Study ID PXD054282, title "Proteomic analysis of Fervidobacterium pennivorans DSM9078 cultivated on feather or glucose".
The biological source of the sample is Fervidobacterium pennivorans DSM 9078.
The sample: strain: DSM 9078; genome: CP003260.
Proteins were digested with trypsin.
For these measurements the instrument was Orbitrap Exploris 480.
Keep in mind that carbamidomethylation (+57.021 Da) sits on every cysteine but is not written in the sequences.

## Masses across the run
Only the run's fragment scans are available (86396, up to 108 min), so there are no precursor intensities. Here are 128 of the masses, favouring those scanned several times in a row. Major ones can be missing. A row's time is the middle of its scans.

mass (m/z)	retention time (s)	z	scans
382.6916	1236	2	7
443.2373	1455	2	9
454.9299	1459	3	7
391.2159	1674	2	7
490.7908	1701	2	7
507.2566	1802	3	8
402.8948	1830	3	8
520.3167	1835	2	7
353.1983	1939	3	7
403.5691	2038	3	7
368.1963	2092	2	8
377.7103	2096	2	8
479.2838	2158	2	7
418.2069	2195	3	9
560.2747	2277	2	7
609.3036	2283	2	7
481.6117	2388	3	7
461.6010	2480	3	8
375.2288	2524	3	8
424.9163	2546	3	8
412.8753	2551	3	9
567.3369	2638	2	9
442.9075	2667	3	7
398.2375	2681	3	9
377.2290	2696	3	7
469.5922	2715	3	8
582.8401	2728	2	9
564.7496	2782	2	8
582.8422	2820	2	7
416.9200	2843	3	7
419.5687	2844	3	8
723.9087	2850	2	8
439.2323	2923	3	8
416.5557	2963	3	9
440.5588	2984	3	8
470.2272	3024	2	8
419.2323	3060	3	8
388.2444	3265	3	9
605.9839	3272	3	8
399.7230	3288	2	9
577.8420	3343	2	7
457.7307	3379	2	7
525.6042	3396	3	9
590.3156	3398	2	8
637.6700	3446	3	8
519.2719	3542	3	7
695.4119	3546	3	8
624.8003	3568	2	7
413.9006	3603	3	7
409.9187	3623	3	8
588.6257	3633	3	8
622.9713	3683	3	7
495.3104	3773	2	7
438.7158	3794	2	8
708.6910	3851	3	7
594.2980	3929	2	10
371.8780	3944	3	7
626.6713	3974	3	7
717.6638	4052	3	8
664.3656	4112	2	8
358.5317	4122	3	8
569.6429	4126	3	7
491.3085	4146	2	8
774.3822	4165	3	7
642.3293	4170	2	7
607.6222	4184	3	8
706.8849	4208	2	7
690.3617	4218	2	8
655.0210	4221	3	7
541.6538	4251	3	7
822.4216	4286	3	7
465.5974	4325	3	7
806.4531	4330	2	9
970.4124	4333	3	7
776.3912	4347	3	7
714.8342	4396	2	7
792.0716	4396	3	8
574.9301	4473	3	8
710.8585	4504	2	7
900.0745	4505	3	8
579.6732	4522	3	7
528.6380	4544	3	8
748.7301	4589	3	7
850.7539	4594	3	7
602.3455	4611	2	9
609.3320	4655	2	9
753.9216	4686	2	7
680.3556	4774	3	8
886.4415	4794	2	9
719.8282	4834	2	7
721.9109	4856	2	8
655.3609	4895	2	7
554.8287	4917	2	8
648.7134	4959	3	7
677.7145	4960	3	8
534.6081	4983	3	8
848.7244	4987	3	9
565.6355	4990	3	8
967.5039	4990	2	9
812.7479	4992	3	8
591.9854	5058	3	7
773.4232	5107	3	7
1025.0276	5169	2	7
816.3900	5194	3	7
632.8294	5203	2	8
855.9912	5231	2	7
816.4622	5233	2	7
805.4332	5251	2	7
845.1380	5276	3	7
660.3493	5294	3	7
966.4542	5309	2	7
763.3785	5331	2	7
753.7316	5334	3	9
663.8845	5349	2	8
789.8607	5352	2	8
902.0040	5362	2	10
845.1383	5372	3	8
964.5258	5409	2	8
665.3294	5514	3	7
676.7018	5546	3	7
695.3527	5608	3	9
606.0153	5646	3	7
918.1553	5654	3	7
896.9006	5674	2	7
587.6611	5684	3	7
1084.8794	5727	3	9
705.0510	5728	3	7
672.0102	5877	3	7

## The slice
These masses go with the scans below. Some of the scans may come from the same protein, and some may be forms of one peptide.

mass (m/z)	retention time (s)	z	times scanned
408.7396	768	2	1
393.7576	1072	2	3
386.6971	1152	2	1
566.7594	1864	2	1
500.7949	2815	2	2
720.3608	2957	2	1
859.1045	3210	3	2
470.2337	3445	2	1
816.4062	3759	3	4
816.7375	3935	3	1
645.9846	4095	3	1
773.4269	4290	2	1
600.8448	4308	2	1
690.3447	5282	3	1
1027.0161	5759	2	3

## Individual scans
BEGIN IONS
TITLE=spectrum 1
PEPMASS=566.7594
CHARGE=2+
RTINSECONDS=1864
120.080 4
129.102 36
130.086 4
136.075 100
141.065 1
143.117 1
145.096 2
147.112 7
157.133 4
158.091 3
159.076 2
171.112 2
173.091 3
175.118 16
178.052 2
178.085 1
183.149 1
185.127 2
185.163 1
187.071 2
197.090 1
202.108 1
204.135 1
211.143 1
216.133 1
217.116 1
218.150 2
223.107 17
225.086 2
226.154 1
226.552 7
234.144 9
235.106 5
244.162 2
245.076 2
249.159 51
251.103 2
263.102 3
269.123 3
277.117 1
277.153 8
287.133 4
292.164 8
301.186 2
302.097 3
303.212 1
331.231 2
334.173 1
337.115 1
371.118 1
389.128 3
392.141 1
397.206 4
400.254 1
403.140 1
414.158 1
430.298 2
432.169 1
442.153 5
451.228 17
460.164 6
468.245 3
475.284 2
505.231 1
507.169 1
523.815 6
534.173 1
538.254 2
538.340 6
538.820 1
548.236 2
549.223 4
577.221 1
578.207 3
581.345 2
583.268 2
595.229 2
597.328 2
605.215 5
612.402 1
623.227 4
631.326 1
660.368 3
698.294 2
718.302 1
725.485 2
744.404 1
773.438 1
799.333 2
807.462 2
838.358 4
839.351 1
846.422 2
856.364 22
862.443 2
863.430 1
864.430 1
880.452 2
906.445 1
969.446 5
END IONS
Hits:
1) YAVTDDYTGK 0.90
Source protein: Chloramphenicol acetyltransferase (Ferpe_0117, H9U9T4)
Peak annotations:
y(1)-H2O 129.10
y(1)-NH3 130.09
immonium Y 136.08
y(1) 147.11
y(2) 204.14
b(2) 235.11
b(3) 334.17
y(4) 468.25
y(5) 583.27
y(6) 698.29
y(7) 799.33
y(9) 969.45

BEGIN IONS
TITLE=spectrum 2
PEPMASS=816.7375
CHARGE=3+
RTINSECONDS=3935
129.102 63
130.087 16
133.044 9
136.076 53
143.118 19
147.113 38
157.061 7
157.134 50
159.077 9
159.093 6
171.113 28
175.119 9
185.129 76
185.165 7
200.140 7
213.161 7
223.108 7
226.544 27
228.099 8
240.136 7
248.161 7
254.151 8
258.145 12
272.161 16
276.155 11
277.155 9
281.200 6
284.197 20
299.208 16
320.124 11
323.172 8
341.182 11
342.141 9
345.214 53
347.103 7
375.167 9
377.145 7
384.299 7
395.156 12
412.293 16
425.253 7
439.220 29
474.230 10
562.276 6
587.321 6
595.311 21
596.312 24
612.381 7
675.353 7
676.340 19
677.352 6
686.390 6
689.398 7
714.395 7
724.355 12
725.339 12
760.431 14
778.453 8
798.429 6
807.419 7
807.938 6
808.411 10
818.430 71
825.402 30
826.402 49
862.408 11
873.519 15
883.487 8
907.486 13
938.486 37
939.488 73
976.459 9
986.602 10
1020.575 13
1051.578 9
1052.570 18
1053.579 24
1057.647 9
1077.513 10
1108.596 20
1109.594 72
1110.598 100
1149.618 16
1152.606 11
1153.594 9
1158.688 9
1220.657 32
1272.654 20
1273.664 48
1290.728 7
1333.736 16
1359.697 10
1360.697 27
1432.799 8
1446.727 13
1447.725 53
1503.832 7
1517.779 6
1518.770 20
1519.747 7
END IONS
Hits:
1) VALVEKENLGGTCTN[Deamidated]WGCIPTK 0.40
2) other 0.60
Source protein: Dihydrolipoyl dehydrogenase (Ferpe_0825, H9UBP8), if the peptide is right
Peak annotations:
y(1)-H2O 129.10
y(1)-NH3 130.09
immonium C(cam) 133.04
a(2) 143.12
y(1) 147.11
immonium W 159.09
b(2) 171.11
y(2) 248.16
b(3) 284.20
y(3) 345.21
y(6) 675.35
b(13)-H2O^2 677.35
b(8) 883.49
y(8) 976.46
y(9) 1077.51

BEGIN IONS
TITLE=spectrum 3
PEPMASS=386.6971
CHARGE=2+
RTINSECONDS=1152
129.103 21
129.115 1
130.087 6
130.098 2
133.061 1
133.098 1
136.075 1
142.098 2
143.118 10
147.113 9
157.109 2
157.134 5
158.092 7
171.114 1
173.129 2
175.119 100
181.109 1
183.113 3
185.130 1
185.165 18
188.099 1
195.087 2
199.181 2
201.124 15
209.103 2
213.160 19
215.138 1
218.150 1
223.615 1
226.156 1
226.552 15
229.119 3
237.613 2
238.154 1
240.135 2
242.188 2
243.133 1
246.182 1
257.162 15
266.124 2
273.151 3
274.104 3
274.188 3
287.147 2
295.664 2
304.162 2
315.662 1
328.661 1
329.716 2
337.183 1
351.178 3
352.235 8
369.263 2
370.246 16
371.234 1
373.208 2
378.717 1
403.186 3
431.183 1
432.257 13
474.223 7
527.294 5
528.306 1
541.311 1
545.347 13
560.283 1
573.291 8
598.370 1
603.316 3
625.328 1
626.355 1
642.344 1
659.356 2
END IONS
Hits: unidentified

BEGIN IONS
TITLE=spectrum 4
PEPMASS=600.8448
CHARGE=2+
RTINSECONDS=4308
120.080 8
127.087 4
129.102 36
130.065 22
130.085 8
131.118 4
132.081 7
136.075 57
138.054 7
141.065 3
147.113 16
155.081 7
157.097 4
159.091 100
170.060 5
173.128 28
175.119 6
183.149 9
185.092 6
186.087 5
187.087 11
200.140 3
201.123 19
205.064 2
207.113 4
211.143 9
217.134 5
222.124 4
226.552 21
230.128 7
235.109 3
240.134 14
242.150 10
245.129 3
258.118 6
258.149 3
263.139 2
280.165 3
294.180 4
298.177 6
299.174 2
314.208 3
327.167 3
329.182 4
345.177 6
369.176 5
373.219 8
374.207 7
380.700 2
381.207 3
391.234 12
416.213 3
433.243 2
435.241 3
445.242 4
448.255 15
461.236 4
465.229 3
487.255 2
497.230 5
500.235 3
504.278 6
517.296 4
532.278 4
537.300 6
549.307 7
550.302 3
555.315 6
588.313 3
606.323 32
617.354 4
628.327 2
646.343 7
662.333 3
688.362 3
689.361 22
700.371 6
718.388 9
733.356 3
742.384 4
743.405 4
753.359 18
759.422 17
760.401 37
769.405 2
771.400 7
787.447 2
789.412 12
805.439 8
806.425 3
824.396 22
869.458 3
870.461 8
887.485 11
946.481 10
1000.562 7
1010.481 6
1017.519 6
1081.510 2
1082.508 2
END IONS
Hits:
1) SLLQLEEQLK 0.99
Source protein: Chloramphenicol acetyltransferase (Ferpe_0117, H9U9T4)
Peak annotations:
y(1)-H2O 129.10
y(1)-NH3 130.09
y(1) 147.11
a(2) 173.13
b(2) 201.12
b(3) 314.21
y(7)-H2O^2 435.24
y(4) 517.30
y(5)-H2O 628.33
y(5) 646.34
y(6) 759.42
y(7)-H2O 869.46
y(7)-NH3 870.46
y(7) 887.49
y(8) 1000.56
Another precursor seems to contribute: EKSPLYAWAM[Oxidation]GTGPFK, charge 3, m/z 600.30; its peaks: y(2) 294.18, b(3) 345.18, y(3) 391.23, y(4) 448.26, b(5) 555.32, y(6) 606.32, y(7) 753.36, b(7) 789.41, y(8) 824.40, y(10) 1081.51

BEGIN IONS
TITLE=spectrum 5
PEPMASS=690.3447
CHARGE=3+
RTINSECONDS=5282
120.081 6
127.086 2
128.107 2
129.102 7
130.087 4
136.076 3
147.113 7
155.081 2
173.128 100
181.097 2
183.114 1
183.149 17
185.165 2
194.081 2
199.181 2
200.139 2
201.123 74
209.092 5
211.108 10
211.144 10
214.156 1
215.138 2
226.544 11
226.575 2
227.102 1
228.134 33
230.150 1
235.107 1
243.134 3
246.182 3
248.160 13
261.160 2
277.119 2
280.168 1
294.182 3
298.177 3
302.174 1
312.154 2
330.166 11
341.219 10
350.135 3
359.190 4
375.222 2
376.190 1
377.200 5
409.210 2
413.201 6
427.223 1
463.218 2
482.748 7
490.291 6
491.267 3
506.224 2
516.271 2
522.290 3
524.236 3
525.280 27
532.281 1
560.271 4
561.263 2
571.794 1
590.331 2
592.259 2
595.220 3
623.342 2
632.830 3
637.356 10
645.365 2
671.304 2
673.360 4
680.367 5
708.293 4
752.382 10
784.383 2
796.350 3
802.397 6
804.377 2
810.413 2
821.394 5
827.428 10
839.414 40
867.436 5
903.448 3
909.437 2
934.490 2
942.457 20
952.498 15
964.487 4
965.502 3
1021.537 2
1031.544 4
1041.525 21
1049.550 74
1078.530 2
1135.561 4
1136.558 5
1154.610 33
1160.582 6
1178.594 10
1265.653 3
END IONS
Hits:
1) M[Oxidation]NFDAIIIGGGPGGYVCAIK 0.90
Source protein: Dihydrolipoyl dehydrogenase (Ferpe_0825, H9UBP8)
Peak annotations:
immonium F 120.08
y(1)-H2O 129.10
y(1)-NH3 130.09
immonium Y 136.08
y(1) 147.11
y(6)^2 377.20
y(9)^2 482.75
y(4) 491.27
y(5) 590.33
b(5) 595.22
b(6) 708.29
y(7) 810.41
y(8) 867.44
y(19)-H2O^2 952.50
y(9) 964.49
y(11) 1078.53
y(12) 1135.56
y(12) M+1 1136.56
Another precursor seems to contribute: SLEPLSDFLETK, charge 2, m/z 689.86; its peaks: b(2) 201.12, y(2) 248.16, b(3) 330.17, y(5) 637.36, y(6) 752.38, y(7) 839.41, y(9) 1049.55, y(10) 1178.59

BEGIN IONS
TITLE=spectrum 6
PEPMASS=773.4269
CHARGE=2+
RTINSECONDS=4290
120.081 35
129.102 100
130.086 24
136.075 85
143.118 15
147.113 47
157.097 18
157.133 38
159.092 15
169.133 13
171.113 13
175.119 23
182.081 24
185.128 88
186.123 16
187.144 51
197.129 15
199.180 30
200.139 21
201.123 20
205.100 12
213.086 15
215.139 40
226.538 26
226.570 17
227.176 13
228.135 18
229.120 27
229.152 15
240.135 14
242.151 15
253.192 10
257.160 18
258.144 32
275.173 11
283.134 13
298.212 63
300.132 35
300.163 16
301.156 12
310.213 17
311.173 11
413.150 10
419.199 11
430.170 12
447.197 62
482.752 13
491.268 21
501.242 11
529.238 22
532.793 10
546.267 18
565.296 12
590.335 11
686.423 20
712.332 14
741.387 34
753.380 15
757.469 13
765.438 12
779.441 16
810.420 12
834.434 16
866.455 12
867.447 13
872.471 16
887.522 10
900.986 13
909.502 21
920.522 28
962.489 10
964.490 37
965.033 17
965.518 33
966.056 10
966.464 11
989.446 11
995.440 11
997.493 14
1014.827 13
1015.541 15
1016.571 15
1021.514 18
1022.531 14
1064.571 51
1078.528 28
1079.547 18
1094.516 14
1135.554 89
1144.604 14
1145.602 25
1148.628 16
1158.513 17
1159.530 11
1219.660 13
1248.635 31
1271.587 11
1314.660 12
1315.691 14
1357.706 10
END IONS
Relative to scan 5, this peptide measures about 523.17 Da lighter. Shared peaks include scan 5's y(4), y(5), y(7), y(8), y(9), y(9)^2, y(11) and y(12).
Hits:
1) AIIIGGGPGGYVCAIK 0.99
Source protein: Dihydrolipoyl dehydrogenase (Ferpe_0825, H9UBP8)
Peak annotations:
y(1)-H2O 129.10
y(1)-NH3 130.09
immonium Y 136.08
y(1) 147.11
a(2) 157.13
b(2) 185.13
int(IGG) 228.14
b(3) 298.21
y(9)^2 482.75
y(4) 491.27
y(5) 590.34
y(7) 810.42
y(8) 867.45
y(9) 964.49
y(10) 1021.51
y(11) 1078.53
y(12) 1135.55
y(13) 1248.64

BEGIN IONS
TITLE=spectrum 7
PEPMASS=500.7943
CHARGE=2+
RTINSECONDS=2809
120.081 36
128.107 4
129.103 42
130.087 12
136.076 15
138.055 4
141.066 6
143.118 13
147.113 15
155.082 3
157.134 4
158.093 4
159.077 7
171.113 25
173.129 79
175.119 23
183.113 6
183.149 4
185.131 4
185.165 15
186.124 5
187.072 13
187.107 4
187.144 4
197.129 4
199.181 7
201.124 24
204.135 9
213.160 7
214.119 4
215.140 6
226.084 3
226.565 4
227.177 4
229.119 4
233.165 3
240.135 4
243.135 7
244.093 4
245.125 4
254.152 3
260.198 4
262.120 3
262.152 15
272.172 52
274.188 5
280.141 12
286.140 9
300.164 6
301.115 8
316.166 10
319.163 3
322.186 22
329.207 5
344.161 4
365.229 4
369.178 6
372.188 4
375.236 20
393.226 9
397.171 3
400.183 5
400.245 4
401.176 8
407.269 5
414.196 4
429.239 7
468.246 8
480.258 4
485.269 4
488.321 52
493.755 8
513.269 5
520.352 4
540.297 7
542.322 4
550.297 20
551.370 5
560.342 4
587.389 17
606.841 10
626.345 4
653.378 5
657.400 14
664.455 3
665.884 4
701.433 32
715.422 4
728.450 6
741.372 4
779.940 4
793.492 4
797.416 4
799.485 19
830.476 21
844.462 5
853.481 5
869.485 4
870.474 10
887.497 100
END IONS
Hits:
1) IGENVLISR 0.99
Source protein: Chloramphenicol acetyltransferase (Ferpe_0117, H9U9T4)
Peak annotations:
a(2) 143.12
y(1)-NH3 158.09
b(2) 171.11
y(1) 175.12
y(2)-NH3 245.13
y(2) 262.15
int(GEN) 301.12
y(3) 375.24
b(4)-NH3 397.17
int(GENV) 400.18
b(4) 414.20
y(4) 488.32
b(5) 513.27
y(5) 587.39
y(6) 701.43
y(7) 830.48
y(8)-H2O 869.49
y(8)-NH3 870.47
y(8) 887.50

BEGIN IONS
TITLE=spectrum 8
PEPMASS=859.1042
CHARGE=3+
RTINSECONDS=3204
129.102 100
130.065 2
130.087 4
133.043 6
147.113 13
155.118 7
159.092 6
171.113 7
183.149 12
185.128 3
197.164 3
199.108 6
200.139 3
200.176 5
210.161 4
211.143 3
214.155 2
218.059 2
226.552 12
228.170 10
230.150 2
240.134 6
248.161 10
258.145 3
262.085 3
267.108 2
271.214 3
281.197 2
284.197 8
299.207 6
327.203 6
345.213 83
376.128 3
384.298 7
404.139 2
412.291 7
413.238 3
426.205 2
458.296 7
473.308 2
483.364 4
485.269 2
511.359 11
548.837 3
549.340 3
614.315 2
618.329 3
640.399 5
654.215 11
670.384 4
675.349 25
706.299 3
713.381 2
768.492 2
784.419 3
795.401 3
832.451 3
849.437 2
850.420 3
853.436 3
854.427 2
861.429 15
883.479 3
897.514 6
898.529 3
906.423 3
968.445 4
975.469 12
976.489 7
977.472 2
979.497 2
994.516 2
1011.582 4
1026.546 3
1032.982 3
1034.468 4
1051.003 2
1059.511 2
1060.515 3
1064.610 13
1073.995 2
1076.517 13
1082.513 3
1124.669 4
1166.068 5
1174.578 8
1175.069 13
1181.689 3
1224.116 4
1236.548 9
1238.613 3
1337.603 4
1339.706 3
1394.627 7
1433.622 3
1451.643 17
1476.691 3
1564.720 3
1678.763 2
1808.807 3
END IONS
Hits:
1) KVALVEKENLGGTCTNWGCIPTK 0.99
Source protein: Dihydrolipoyl dehydrogenase (Ferpe_0825, H9UBP8)
Peak annotations:
y(1)-H2O 129.10
y(1)-NH3 130.09
immonium C(cam) 133.04
y(1) 147.11
immonium W 159.09
int(VA) 171.11
int(AL) 185.13
int(PT) 199.11
a(2) 200.18
b(2)-H2O 210.16
b(2)-NH3 211.14
int(GC) 218.06
b(2) 228.17
y(2)-H2O 230.15
int(EK-H2O) 240.13
y(2) 248.16
int(EK) 258.15
int(TC) 262.09
a(3) 271.21
b(3)-H2O 281.20
int(VAL) 284.20
b(3) 299.21
y(3)-H2O 327.20
y(3) 345.21
int(CTN) 376.13
a(4) 384.30
int(WGC) 404.14
b(4) 412.29
int(ALVE) 413.24
y(4) 458.30
a(5) 483.36
int(KENL) 485.27
b(5) 511.36
y(5) 618.33
b(6) 640.40
b(13)^2 670.38
y(6) 675.35
b(7) 768.49
b(16)-NH3^2 849.44
parent-NH3^3 853.44
y(7) 861.43
y(17)^2 968.45
y(8) 975.47
b(18)^2 979.50
b(9) 1011.58
y(18)^2 1032.98
b(19)-NH3^2 1051.00
b(19)^2 1059.51
y(19)-NH3^2 1074.00
y(9) 1076.52
y(19)^2 1082.51
b(10) 1124.67
y(21)-NH3^2 1166.07
y(21)^2 1174.58
y(21)^2 M+1 1175.07
b(11) 1181.69
y(22)^2 1224.12
y(10) 1236.55
y(11) 1337.60
y(12) 1394.63
y(13)-H2O 1433.62
y(13) 1451.64
y(14) 1564.72
y(15) 1678.76

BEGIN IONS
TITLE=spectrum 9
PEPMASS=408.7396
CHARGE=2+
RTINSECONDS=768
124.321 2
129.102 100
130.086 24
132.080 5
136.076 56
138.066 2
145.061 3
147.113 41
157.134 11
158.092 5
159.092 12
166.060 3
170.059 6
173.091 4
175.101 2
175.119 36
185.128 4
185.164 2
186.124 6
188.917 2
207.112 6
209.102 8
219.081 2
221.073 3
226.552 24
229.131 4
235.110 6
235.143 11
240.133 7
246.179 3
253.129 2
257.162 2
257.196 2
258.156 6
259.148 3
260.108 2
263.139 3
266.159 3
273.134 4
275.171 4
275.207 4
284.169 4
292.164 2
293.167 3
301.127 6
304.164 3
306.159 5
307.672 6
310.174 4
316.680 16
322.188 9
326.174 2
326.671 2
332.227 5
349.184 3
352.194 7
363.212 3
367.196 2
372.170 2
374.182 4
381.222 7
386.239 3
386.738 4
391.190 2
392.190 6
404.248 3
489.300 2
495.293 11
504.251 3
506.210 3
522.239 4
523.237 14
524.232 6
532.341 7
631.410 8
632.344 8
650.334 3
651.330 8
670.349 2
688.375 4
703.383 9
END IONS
Hits:
1) LAHYGKK 0.99
Source protein: Dihydrolipoyl dehydrogenase (Ferpe_0825, H9UBP8)
Peak annotations:
y(1)-H2O 129.10
y(1)-NH3 130.09
immonium Y 136.08
y(1) 147.11
a(2) 157.13
b(2) 185.13
y(2)-H2O 257.20
y(2) 275.21
y(5)^2 316.68
b(3) 322.19
y(3) 332.23
int(YGK) 349.18
y(6)^2 352.19
y(4) 495.29
y(5) 632.34
y(6) 703.38

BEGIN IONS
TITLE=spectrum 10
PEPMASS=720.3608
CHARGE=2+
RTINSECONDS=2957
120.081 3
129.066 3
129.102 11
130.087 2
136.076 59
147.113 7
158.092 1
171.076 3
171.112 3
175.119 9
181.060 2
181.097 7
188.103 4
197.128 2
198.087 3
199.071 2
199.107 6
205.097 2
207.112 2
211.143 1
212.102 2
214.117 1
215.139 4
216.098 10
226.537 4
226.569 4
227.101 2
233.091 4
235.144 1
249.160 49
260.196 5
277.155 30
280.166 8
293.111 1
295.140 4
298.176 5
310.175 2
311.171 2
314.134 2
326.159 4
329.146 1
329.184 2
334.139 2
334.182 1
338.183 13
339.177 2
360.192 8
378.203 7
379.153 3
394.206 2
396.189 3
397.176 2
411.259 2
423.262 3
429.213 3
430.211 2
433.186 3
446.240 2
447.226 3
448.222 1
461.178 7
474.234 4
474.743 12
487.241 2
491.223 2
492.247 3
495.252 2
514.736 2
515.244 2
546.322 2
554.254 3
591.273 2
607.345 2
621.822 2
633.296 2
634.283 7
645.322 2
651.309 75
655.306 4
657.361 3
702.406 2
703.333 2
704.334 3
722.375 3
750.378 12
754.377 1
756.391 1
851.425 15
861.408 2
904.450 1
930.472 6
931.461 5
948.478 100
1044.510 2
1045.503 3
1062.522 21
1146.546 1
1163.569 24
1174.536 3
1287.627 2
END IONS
Hits:
1) YLTNPTVPSEYR 0.99
Source protein: Chloramphenicol acetyltransferase (Ferpe_0117, H9U9T4)
Peak annotations:
immonium Y 136.08
y(1)-NH3 158.09
int(PT-CO) 171.11
y(1) 175.12
int(PT-H2O) 181.10
int(TN-CO) 188.10
int(VP) 197.13
int(TN-H2O) 198.09
int(PT) 199.11
int(NP) 212.10
int(LT) 215.14
int(TN) 216.10
a(2) 249.16
b(2) 277.16
int(PTV-H2O) 280.17
int(EY) 293.11
int(PTV) 298.18
int(LTN-H2O) 311.17
int(PSE) 314.13
int(LTN) 329.18
y(2) 338.18
b(3)-H2O 360.19
b(3) 378.20
b(4)-H2O 474.23
y(8)^2 474.74
b(4) 492.25
y(4) 554.25
y(5)-H2O 633.30
y(5)-NH3 634.28
y(5) 651.31
y(6) 750.38
y(7) 851.43
y(8)-H2O 930.47
y(8) 948.48
y(9)-H2O 1044.51
y(9)-NH3 1045.50
y(9) 1062.52
y(10)-NH3 1146.55
y(10) 1163.57

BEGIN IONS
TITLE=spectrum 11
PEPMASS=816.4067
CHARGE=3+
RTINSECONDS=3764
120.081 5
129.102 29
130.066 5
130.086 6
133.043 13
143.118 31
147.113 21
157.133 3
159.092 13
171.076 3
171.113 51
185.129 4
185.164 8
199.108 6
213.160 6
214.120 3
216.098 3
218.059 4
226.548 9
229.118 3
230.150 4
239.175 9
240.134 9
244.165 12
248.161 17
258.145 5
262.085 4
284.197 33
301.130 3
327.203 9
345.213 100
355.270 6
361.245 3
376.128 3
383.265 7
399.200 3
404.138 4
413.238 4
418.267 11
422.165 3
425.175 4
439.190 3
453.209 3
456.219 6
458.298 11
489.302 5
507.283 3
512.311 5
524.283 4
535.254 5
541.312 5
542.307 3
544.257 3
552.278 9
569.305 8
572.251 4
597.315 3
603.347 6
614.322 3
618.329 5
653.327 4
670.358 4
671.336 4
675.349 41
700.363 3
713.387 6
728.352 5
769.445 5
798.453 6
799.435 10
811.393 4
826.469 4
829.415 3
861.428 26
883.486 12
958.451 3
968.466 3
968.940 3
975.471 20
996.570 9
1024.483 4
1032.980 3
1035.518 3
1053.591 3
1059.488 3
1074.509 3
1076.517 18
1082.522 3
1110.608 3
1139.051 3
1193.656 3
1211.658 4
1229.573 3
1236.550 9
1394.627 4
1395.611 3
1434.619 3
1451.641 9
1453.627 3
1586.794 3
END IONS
Compared with scan 8, this peptide measures about 128.09 Da lighter. Recurring here: that scan's y(8), y(9), y(10), y(12), y(13), y(17)^2, y(18)^2 and y(19)^2. Moved by the same mass: scan 8's b(3) to 171.11 (b(2) here), b(4) to 284.20 (b(3) here), b(5) to 383.27 (b(4) here), b(6) to 512.31 (b(5) here), b(9) to 883.49 (b(8) here).
Hits:
1) VALVEKENLGGTCTNWGCIPTK 0.99
Source protein: Dihydrolipoyl dehydrogenase (Ferpe_0825, H9UBP8)
Peak annotations:
y(1)-H2O 129.10
y(1)-NH3 130.09
immonium C(cam) 133.04
a(2) 143.12
y(1) 147.11
int(AL-CO) 157.13
immonium W 159.09
b(2) 171.11
int(AL) 185.13
int(LV-CO) 185.16
int(PT) 199.11
int(LV) 213.16
int(TN) 216.10
int(GC) 218.06
int(VE) 229.12
y(2)-H2O 230.15
int(EK-H2O) 240.13
y(2) 248.16
int(EK) 258.15
int(TC) 262.09
b(3) 284.20
int(NW) 301.13
y(3)-H2O 327.20
y(3) 345.21
a(4) 355.27
int(CTN) 376.13
b(4) 383.27
int(WGC) 404.14
int(ALVE) 413.24
y(4) 458.30
b(5) 512.31
y(5) 618.33
y(6) 675.35
b(7) 769.45
y(7) 861.43
b(8) 883.49
y(8)-NH3 958.45
y(17)^2 968.47
y(8) 975.47
b(9) 996.57
y(18)^2 1032.98
b(10) 1053.59
y(9)-NH3 1059.49
y(9) 1076.52
y(19)^2 1082.52
b(11) 1110.61
y(20)^2 1139.05
b(12)-H2O 1193.66
b(12) 1211.66
y(10) 1236.55
y(12) 1394.63
y(13)-NH3 1434.62
y(13) 1451.64
b(15) 1586.79

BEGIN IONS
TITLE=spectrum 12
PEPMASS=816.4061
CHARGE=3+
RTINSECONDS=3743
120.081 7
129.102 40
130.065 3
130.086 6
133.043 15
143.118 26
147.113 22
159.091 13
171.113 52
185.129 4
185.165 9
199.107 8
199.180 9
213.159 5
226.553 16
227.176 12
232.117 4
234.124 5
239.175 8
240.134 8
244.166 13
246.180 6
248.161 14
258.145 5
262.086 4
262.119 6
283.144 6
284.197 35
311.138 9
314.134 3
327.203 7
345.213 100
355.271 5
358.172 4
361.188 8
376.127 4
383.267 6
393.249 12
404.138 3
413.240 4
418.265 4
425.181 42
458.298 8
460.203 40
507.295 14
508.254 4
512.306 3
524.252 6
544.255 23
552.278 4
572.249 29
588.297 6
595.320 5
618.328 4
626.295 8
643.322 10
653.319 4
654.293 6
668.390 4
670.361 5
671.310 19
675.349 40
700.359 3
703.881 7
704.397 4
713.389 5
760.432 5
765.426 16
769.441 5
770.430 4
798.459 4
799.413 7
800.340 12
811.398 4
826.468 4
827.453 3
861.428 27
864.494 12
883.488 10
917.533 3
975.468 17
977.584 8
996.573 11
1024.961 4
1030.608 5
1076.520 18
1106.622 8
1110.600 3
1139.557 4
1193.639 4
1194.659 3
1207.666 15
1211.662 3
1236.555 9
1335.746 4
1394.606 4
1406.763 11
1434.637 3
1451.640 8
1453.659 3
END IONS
Same precursor as scan 11 and at about the same time. The peaks in common include that scan's y(5), y(6), y(7), y(8), y(9), y(10), y(12) and y(13).
Hits:
1) VALVEKENLGGTCTNWGCIPTK 0.99
Source protein: Dihydrolipoyl dehydrogenase (Ferpe_0825, H9UBP8)
Peak annotations:
y(1)-H2O 129.10
y(1)-NH3 130.09
immonium C(cam) 133.04
a(2) 143.12
y(1) 147.11
immonium W 159.09
b(2) 171.11
int(AL) 185.13
int(LV-CO) 185.17
int(PT) 199.11
int(LV) 213.16
int(EK-H2O) 240.13
y(2) 248.16
int(EK) 258.15
int(TC) 262.09
b(3) 284.20
y(3)-H2O 327.20
y(3) 345.21
a(4) 355.27
int(CTN) 376.13
b(4) 383.27
int(WGC) 404.14
int(ALVE) 413.24
y(4) 458.30
b(5) 512.31
y(5) 618.33
y(6) 675.35
b(7) 769.44
y(7) 861.43
b(8) 883.49
y(8) 975.47
b(9) 996.57
y(9) 1076.52
b(12) 1211.66
y(10) 1236.56
y(12) 1394.61
y(13) 1451.64

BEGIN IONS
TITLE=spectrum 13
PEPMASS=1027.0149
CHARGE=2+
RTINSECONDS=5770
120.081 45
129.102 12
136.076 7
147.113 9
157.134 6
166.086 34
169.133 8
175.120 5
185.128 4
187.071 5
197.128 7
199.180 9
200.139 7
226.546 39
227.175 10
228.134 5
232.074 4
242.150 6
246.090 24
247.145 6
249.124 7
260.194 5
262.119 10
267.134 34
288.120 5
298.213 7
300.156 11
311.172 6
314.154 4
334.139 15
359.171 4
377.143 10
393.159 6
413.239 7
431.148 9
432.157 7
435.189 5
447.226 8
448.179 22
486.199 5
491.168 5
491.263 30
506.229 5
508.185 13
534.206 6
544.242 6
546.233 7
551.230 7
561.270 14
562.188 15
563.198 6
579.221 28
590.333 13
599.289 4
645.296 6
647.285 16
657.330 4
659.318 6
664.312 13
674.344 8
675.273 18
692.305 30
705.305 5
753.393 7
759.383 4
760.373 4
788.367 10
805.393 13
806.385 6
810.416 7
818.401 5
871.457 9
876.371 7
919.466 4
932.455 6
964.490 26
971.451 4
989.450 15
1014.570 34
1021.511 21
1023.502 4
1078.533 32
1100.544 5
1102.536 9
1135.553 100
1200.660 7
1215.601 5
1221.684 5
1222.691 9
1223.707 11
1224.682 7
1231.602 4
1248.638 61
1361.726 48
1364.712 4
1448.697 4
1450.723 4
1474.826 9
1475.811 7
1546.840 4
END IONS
Relative to scan 5, this peptide measures about 16.00 Da lighter. The peaks in common include that scan's y(1), y(4), y(5), y(7), y(9), y(11) and y(12). Shifted by that mass: scan 5's b(5) to 579.22, b(6) to 692.31.
Hits:
1) MNFDAIIIGGGPGGYVCAIK 0.99
Source protein: Dihydrolipoyl dehydrogenase (Ferpe_0825, H9UBP8)
Peak annotations:
immonium F 120.08
y(1)-H2O 129.10
immonium Y 136.08
y(1) 147.11
int(AI-CO) 157.13
int(AI) 185.13
int(DA) 187.07
int(II-CO) 199.18
int(II) 227.18
int(IGG) 228.13
int(CA) 232.07
b(2) 246.09
y(2) 260.19
int(NF) 262.12
int(AII) 298.21
int(DAI) 300.16
int(FDA) 334.14
int(NFD) 377.14
b(3) 393.16
int(DAII) 413.24
int(FDAI) 447.23
int(NFDA) 448.18
y(4) 491.26
b(4) 508.19
a(5) 551.23
b(5) 579.22
y(5) 590.33
a(6) 664.31
b(6)-NH3 675.27
b(6) 692.31
y(6) 753.39
b(7)-NH3 788.37
b(7) 805.39
y(7) 810.42
y(9) 964.49
y(10) 1021.51
y(11) 1078.53
y(12) 1135.55
y(13)-NH3 1231.60
y(13) 1248.64
y(14) 1361.73

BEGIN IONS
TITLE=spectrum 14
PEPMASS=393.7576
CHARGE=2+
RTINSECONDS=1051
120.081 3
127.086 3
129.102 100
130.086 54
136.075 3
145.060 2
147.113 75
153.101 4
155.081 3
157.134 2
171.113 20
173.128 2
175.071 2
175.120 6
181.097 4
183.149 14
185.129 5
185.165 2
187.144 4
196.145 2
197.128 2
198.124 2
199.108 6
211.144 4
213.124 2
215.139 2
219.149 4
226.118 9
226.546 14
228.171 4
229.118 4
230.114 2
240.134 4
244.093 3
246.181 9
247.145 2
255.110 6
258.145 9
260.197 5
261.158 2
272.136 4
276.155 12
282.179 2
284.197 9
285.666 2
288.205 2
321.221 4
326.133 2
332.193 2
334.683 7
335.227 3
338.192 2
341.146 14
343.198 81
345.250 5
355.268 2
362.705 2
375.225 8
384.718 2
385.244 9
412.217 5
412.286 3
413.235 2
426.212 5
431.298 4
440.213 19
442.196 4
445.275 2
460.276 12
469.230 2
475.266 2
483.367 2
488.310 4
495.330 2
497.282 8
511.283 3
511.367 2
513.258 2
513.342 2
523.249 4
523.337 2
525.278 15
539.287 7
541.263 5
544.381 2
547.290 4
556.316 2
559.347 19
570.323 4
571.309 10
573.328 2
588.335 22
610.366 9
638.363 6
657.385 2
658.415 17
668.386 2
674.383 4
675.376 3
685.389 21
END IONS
Relative to scan 8, this peptide measures about 1788.79 Da lighter. Shared peaks include scan 8's b(2), b(4), b(5) and y(1).
Hits:
1) KVALVEK 0.98
Source protein: Dihydrolipoyl dehydrogenase (Ferpe_0825, H9UBP8)
Peak annotations:
y(1)-H2O 129.10
y(1)-NH3 130.09
y(1) 147.11
b(2)-NH3 211.14
b(2) 228.17
y(2)-H2O 258.15
y(2) 276.16
b(3)-NH3 282.18
int(VAL) 284.20
y(3) 375.23
parent-NH3^2 385.24
b(4) 412.29
a(5) 483.37
y(4) 488.31
b(5) 511.37
y(5) 559.35
y(6) 658.42

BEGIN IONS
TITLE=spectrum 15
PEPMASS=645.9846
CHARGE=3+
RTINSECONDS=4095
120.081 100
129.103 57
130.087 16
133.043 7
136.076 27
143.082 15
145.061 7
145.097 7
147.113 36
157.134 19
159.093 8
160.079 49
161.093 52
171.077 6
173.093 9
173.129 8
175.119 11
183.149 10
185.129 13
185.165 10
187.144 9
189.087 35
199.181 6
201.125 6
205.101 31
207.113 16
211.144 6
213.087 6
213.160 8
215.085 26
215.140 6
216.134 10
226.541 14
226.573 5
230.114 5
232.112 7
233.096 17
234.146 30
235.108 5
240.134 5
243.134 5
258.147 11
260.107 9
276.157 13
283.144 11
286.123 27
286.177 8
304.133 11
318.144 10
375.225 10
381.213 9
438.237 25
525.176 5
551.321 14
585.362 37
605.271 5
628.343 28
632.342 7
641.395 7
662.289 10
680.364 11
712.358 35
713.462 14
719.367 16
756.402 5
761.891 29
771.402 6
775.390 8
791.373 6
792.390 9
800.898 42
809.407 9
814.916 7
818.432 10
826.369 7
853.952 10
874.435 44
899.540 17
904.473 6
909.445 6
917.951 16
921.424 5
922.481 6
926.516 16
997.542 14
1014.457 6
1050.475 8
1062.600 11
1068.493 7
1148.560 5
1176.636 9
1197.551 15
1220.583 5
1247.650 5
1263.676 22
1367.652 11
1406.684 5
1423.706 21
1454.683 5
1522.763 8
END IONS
Hits:
1) TSFYTREELEEIGFSK 0.99
Source protein: Chloramphenicol acetyltransferase (Ferpe_0117, H9U9T4)
Peak annotations:
immonium F 120.08
y(1)-H2O 129.10
y(1)-NH3 130.09
immonium Y 136.08
y(1) 147.11
a(2) 161.09
b(2)-H2O 171.08
b(2) 189.09
y(2)-H2O 216.13
y(2) 234.15
b(3)-H2O 318.14
y(3) 381.21
y(4) 438.24
y(5) 551.32
y(6) 680.36
y(12)^2 719.37
y(13)^2 800.90
y(7) 809.41
y(14)^2 874.44
y(8)-H2O 904.47
y(15)^2 917.95
b(8) 1014.46

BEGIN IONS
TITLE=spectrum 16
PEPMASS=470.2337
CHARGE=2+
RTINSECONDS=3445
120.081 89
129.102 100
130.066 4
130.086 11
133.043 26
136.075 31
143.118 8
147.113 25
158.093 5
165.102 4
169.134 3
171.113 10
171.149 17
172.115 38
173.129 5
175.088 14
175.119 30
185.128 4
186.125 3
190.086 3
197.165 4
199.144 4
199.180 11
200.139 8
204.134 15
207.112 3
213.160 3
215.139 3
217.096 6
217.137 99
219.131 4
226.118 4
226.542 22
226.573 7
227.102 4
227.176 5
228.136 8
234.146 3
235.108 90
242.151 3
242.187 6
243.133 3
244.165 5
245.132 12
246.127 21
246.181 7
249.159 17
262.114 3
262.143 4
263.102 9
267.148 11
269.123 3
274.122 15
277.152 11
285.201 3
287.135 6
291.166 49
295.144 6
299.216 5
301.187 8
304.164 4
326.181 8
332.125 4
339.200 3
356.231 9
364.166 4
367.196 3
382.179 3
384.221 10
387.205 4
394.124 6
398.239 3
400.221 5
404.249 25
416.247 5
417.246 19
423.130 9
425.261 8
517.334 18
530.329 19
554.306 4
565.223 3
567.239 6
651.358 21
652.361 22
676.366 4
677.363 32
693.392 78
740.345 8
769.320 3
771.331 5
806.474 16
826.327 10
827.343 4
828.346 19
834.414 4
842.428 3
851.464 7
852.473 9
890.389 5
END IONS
Hits:
1) DFCIISGK 0.99
Source protein: Chloramphenicol acetyltransferase (Ferpe_0117, H9U9T4)
Peak annotations:
immonium F 120.08
y(1)-H2O 129.10
y(1)-NH3 130.09
immonium C(cam) 133.04
y(1) 147.11
y(2)-H2O 186.13
y(2) 204.13
a(2) 235.11
b(2) 263.10
y(3) 291.17
int(CII) 387.21
y(4) 404.25
b(3) 423.13
y(5) 517.33
y(6) 677.36

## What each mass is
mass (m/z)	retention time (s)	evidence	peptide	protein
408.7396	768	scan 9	LAHYGKK	Dihydrolipoyl dehydrogenase (H9UBP8)
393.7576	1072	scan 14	KVALVEK	Dihydrolipoyl dehydrogenase (H9UBP8)
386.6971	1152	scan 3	unknown	-
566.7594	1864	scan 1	YAVTDDYTGK	Chloramphenicol acetyltransferase (H9U9T4)
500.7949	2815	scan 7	IGENVLISR	Chloramphenicol acetyltransferase (H9U9T4)
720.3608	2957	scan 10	YLTNPTVPSEYR	Chloramphenicol acetyltransferase (H9U9T4)
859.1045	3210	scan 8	KVALVEKENLGGTCTNWGCIPTK	Dihydrolipoyl dehydrogenase (H9UBP8)
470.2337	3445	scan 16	DFCIISGK	Chloramphenicol acetyltransferase (H9U9T4)
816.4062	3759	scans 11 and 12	VALVEKENLGGTCTNWGCIPTK	Dihydrolipoyl dehydrogenase (H9UBP8)
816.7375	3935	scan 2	VALVEKENLGGTCTN[Deamidated]WGCIPTK (only a guess)	Dihydrolipoyl dehydrogenase (H9UBP8), if the peptide is right
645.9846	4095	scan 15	TSFYTREELEEIGFSK	Chloramphenicol acetyltransferase (H9U9T4)
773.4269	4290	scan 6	AIIIGGGPGGYVCAIK	Dihydrolipoyl dehydrogenase (H9UBP8)
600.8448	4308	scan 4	SLLQLEEQLK	Chloramphenicol acetyltransferase (H9U9T4)
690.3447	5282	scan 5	M[Oxidation]NFDAIIIGGGPGGYVCAIK	Dihydrolipoyl dehydrogenase (H9UBP8)
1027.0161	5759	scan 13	MNFDAIIIGGGPGGYVCAIK	Dihydrolipoyl dehydrogenase (H9UBP8)

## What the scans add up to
- Scans 1, 4, 7, 10, 15 and 16: 6 peptides of Chloramphenicol acetyltransferase (Ferpe_0117, H9U9T4). These scans cover residues 5-29, 49-56, 93-114 and 177-186 of its 191 residues.
- Scans 5, 6, 8, 9, 11, 12, 13 and 14: 6 peptides of Dihydrolipoyl dehydrogenase (Ferpe_0825, H9UBP8). These scans cover residues 1-49 of its 455 residues. Scan 2 may belong here too.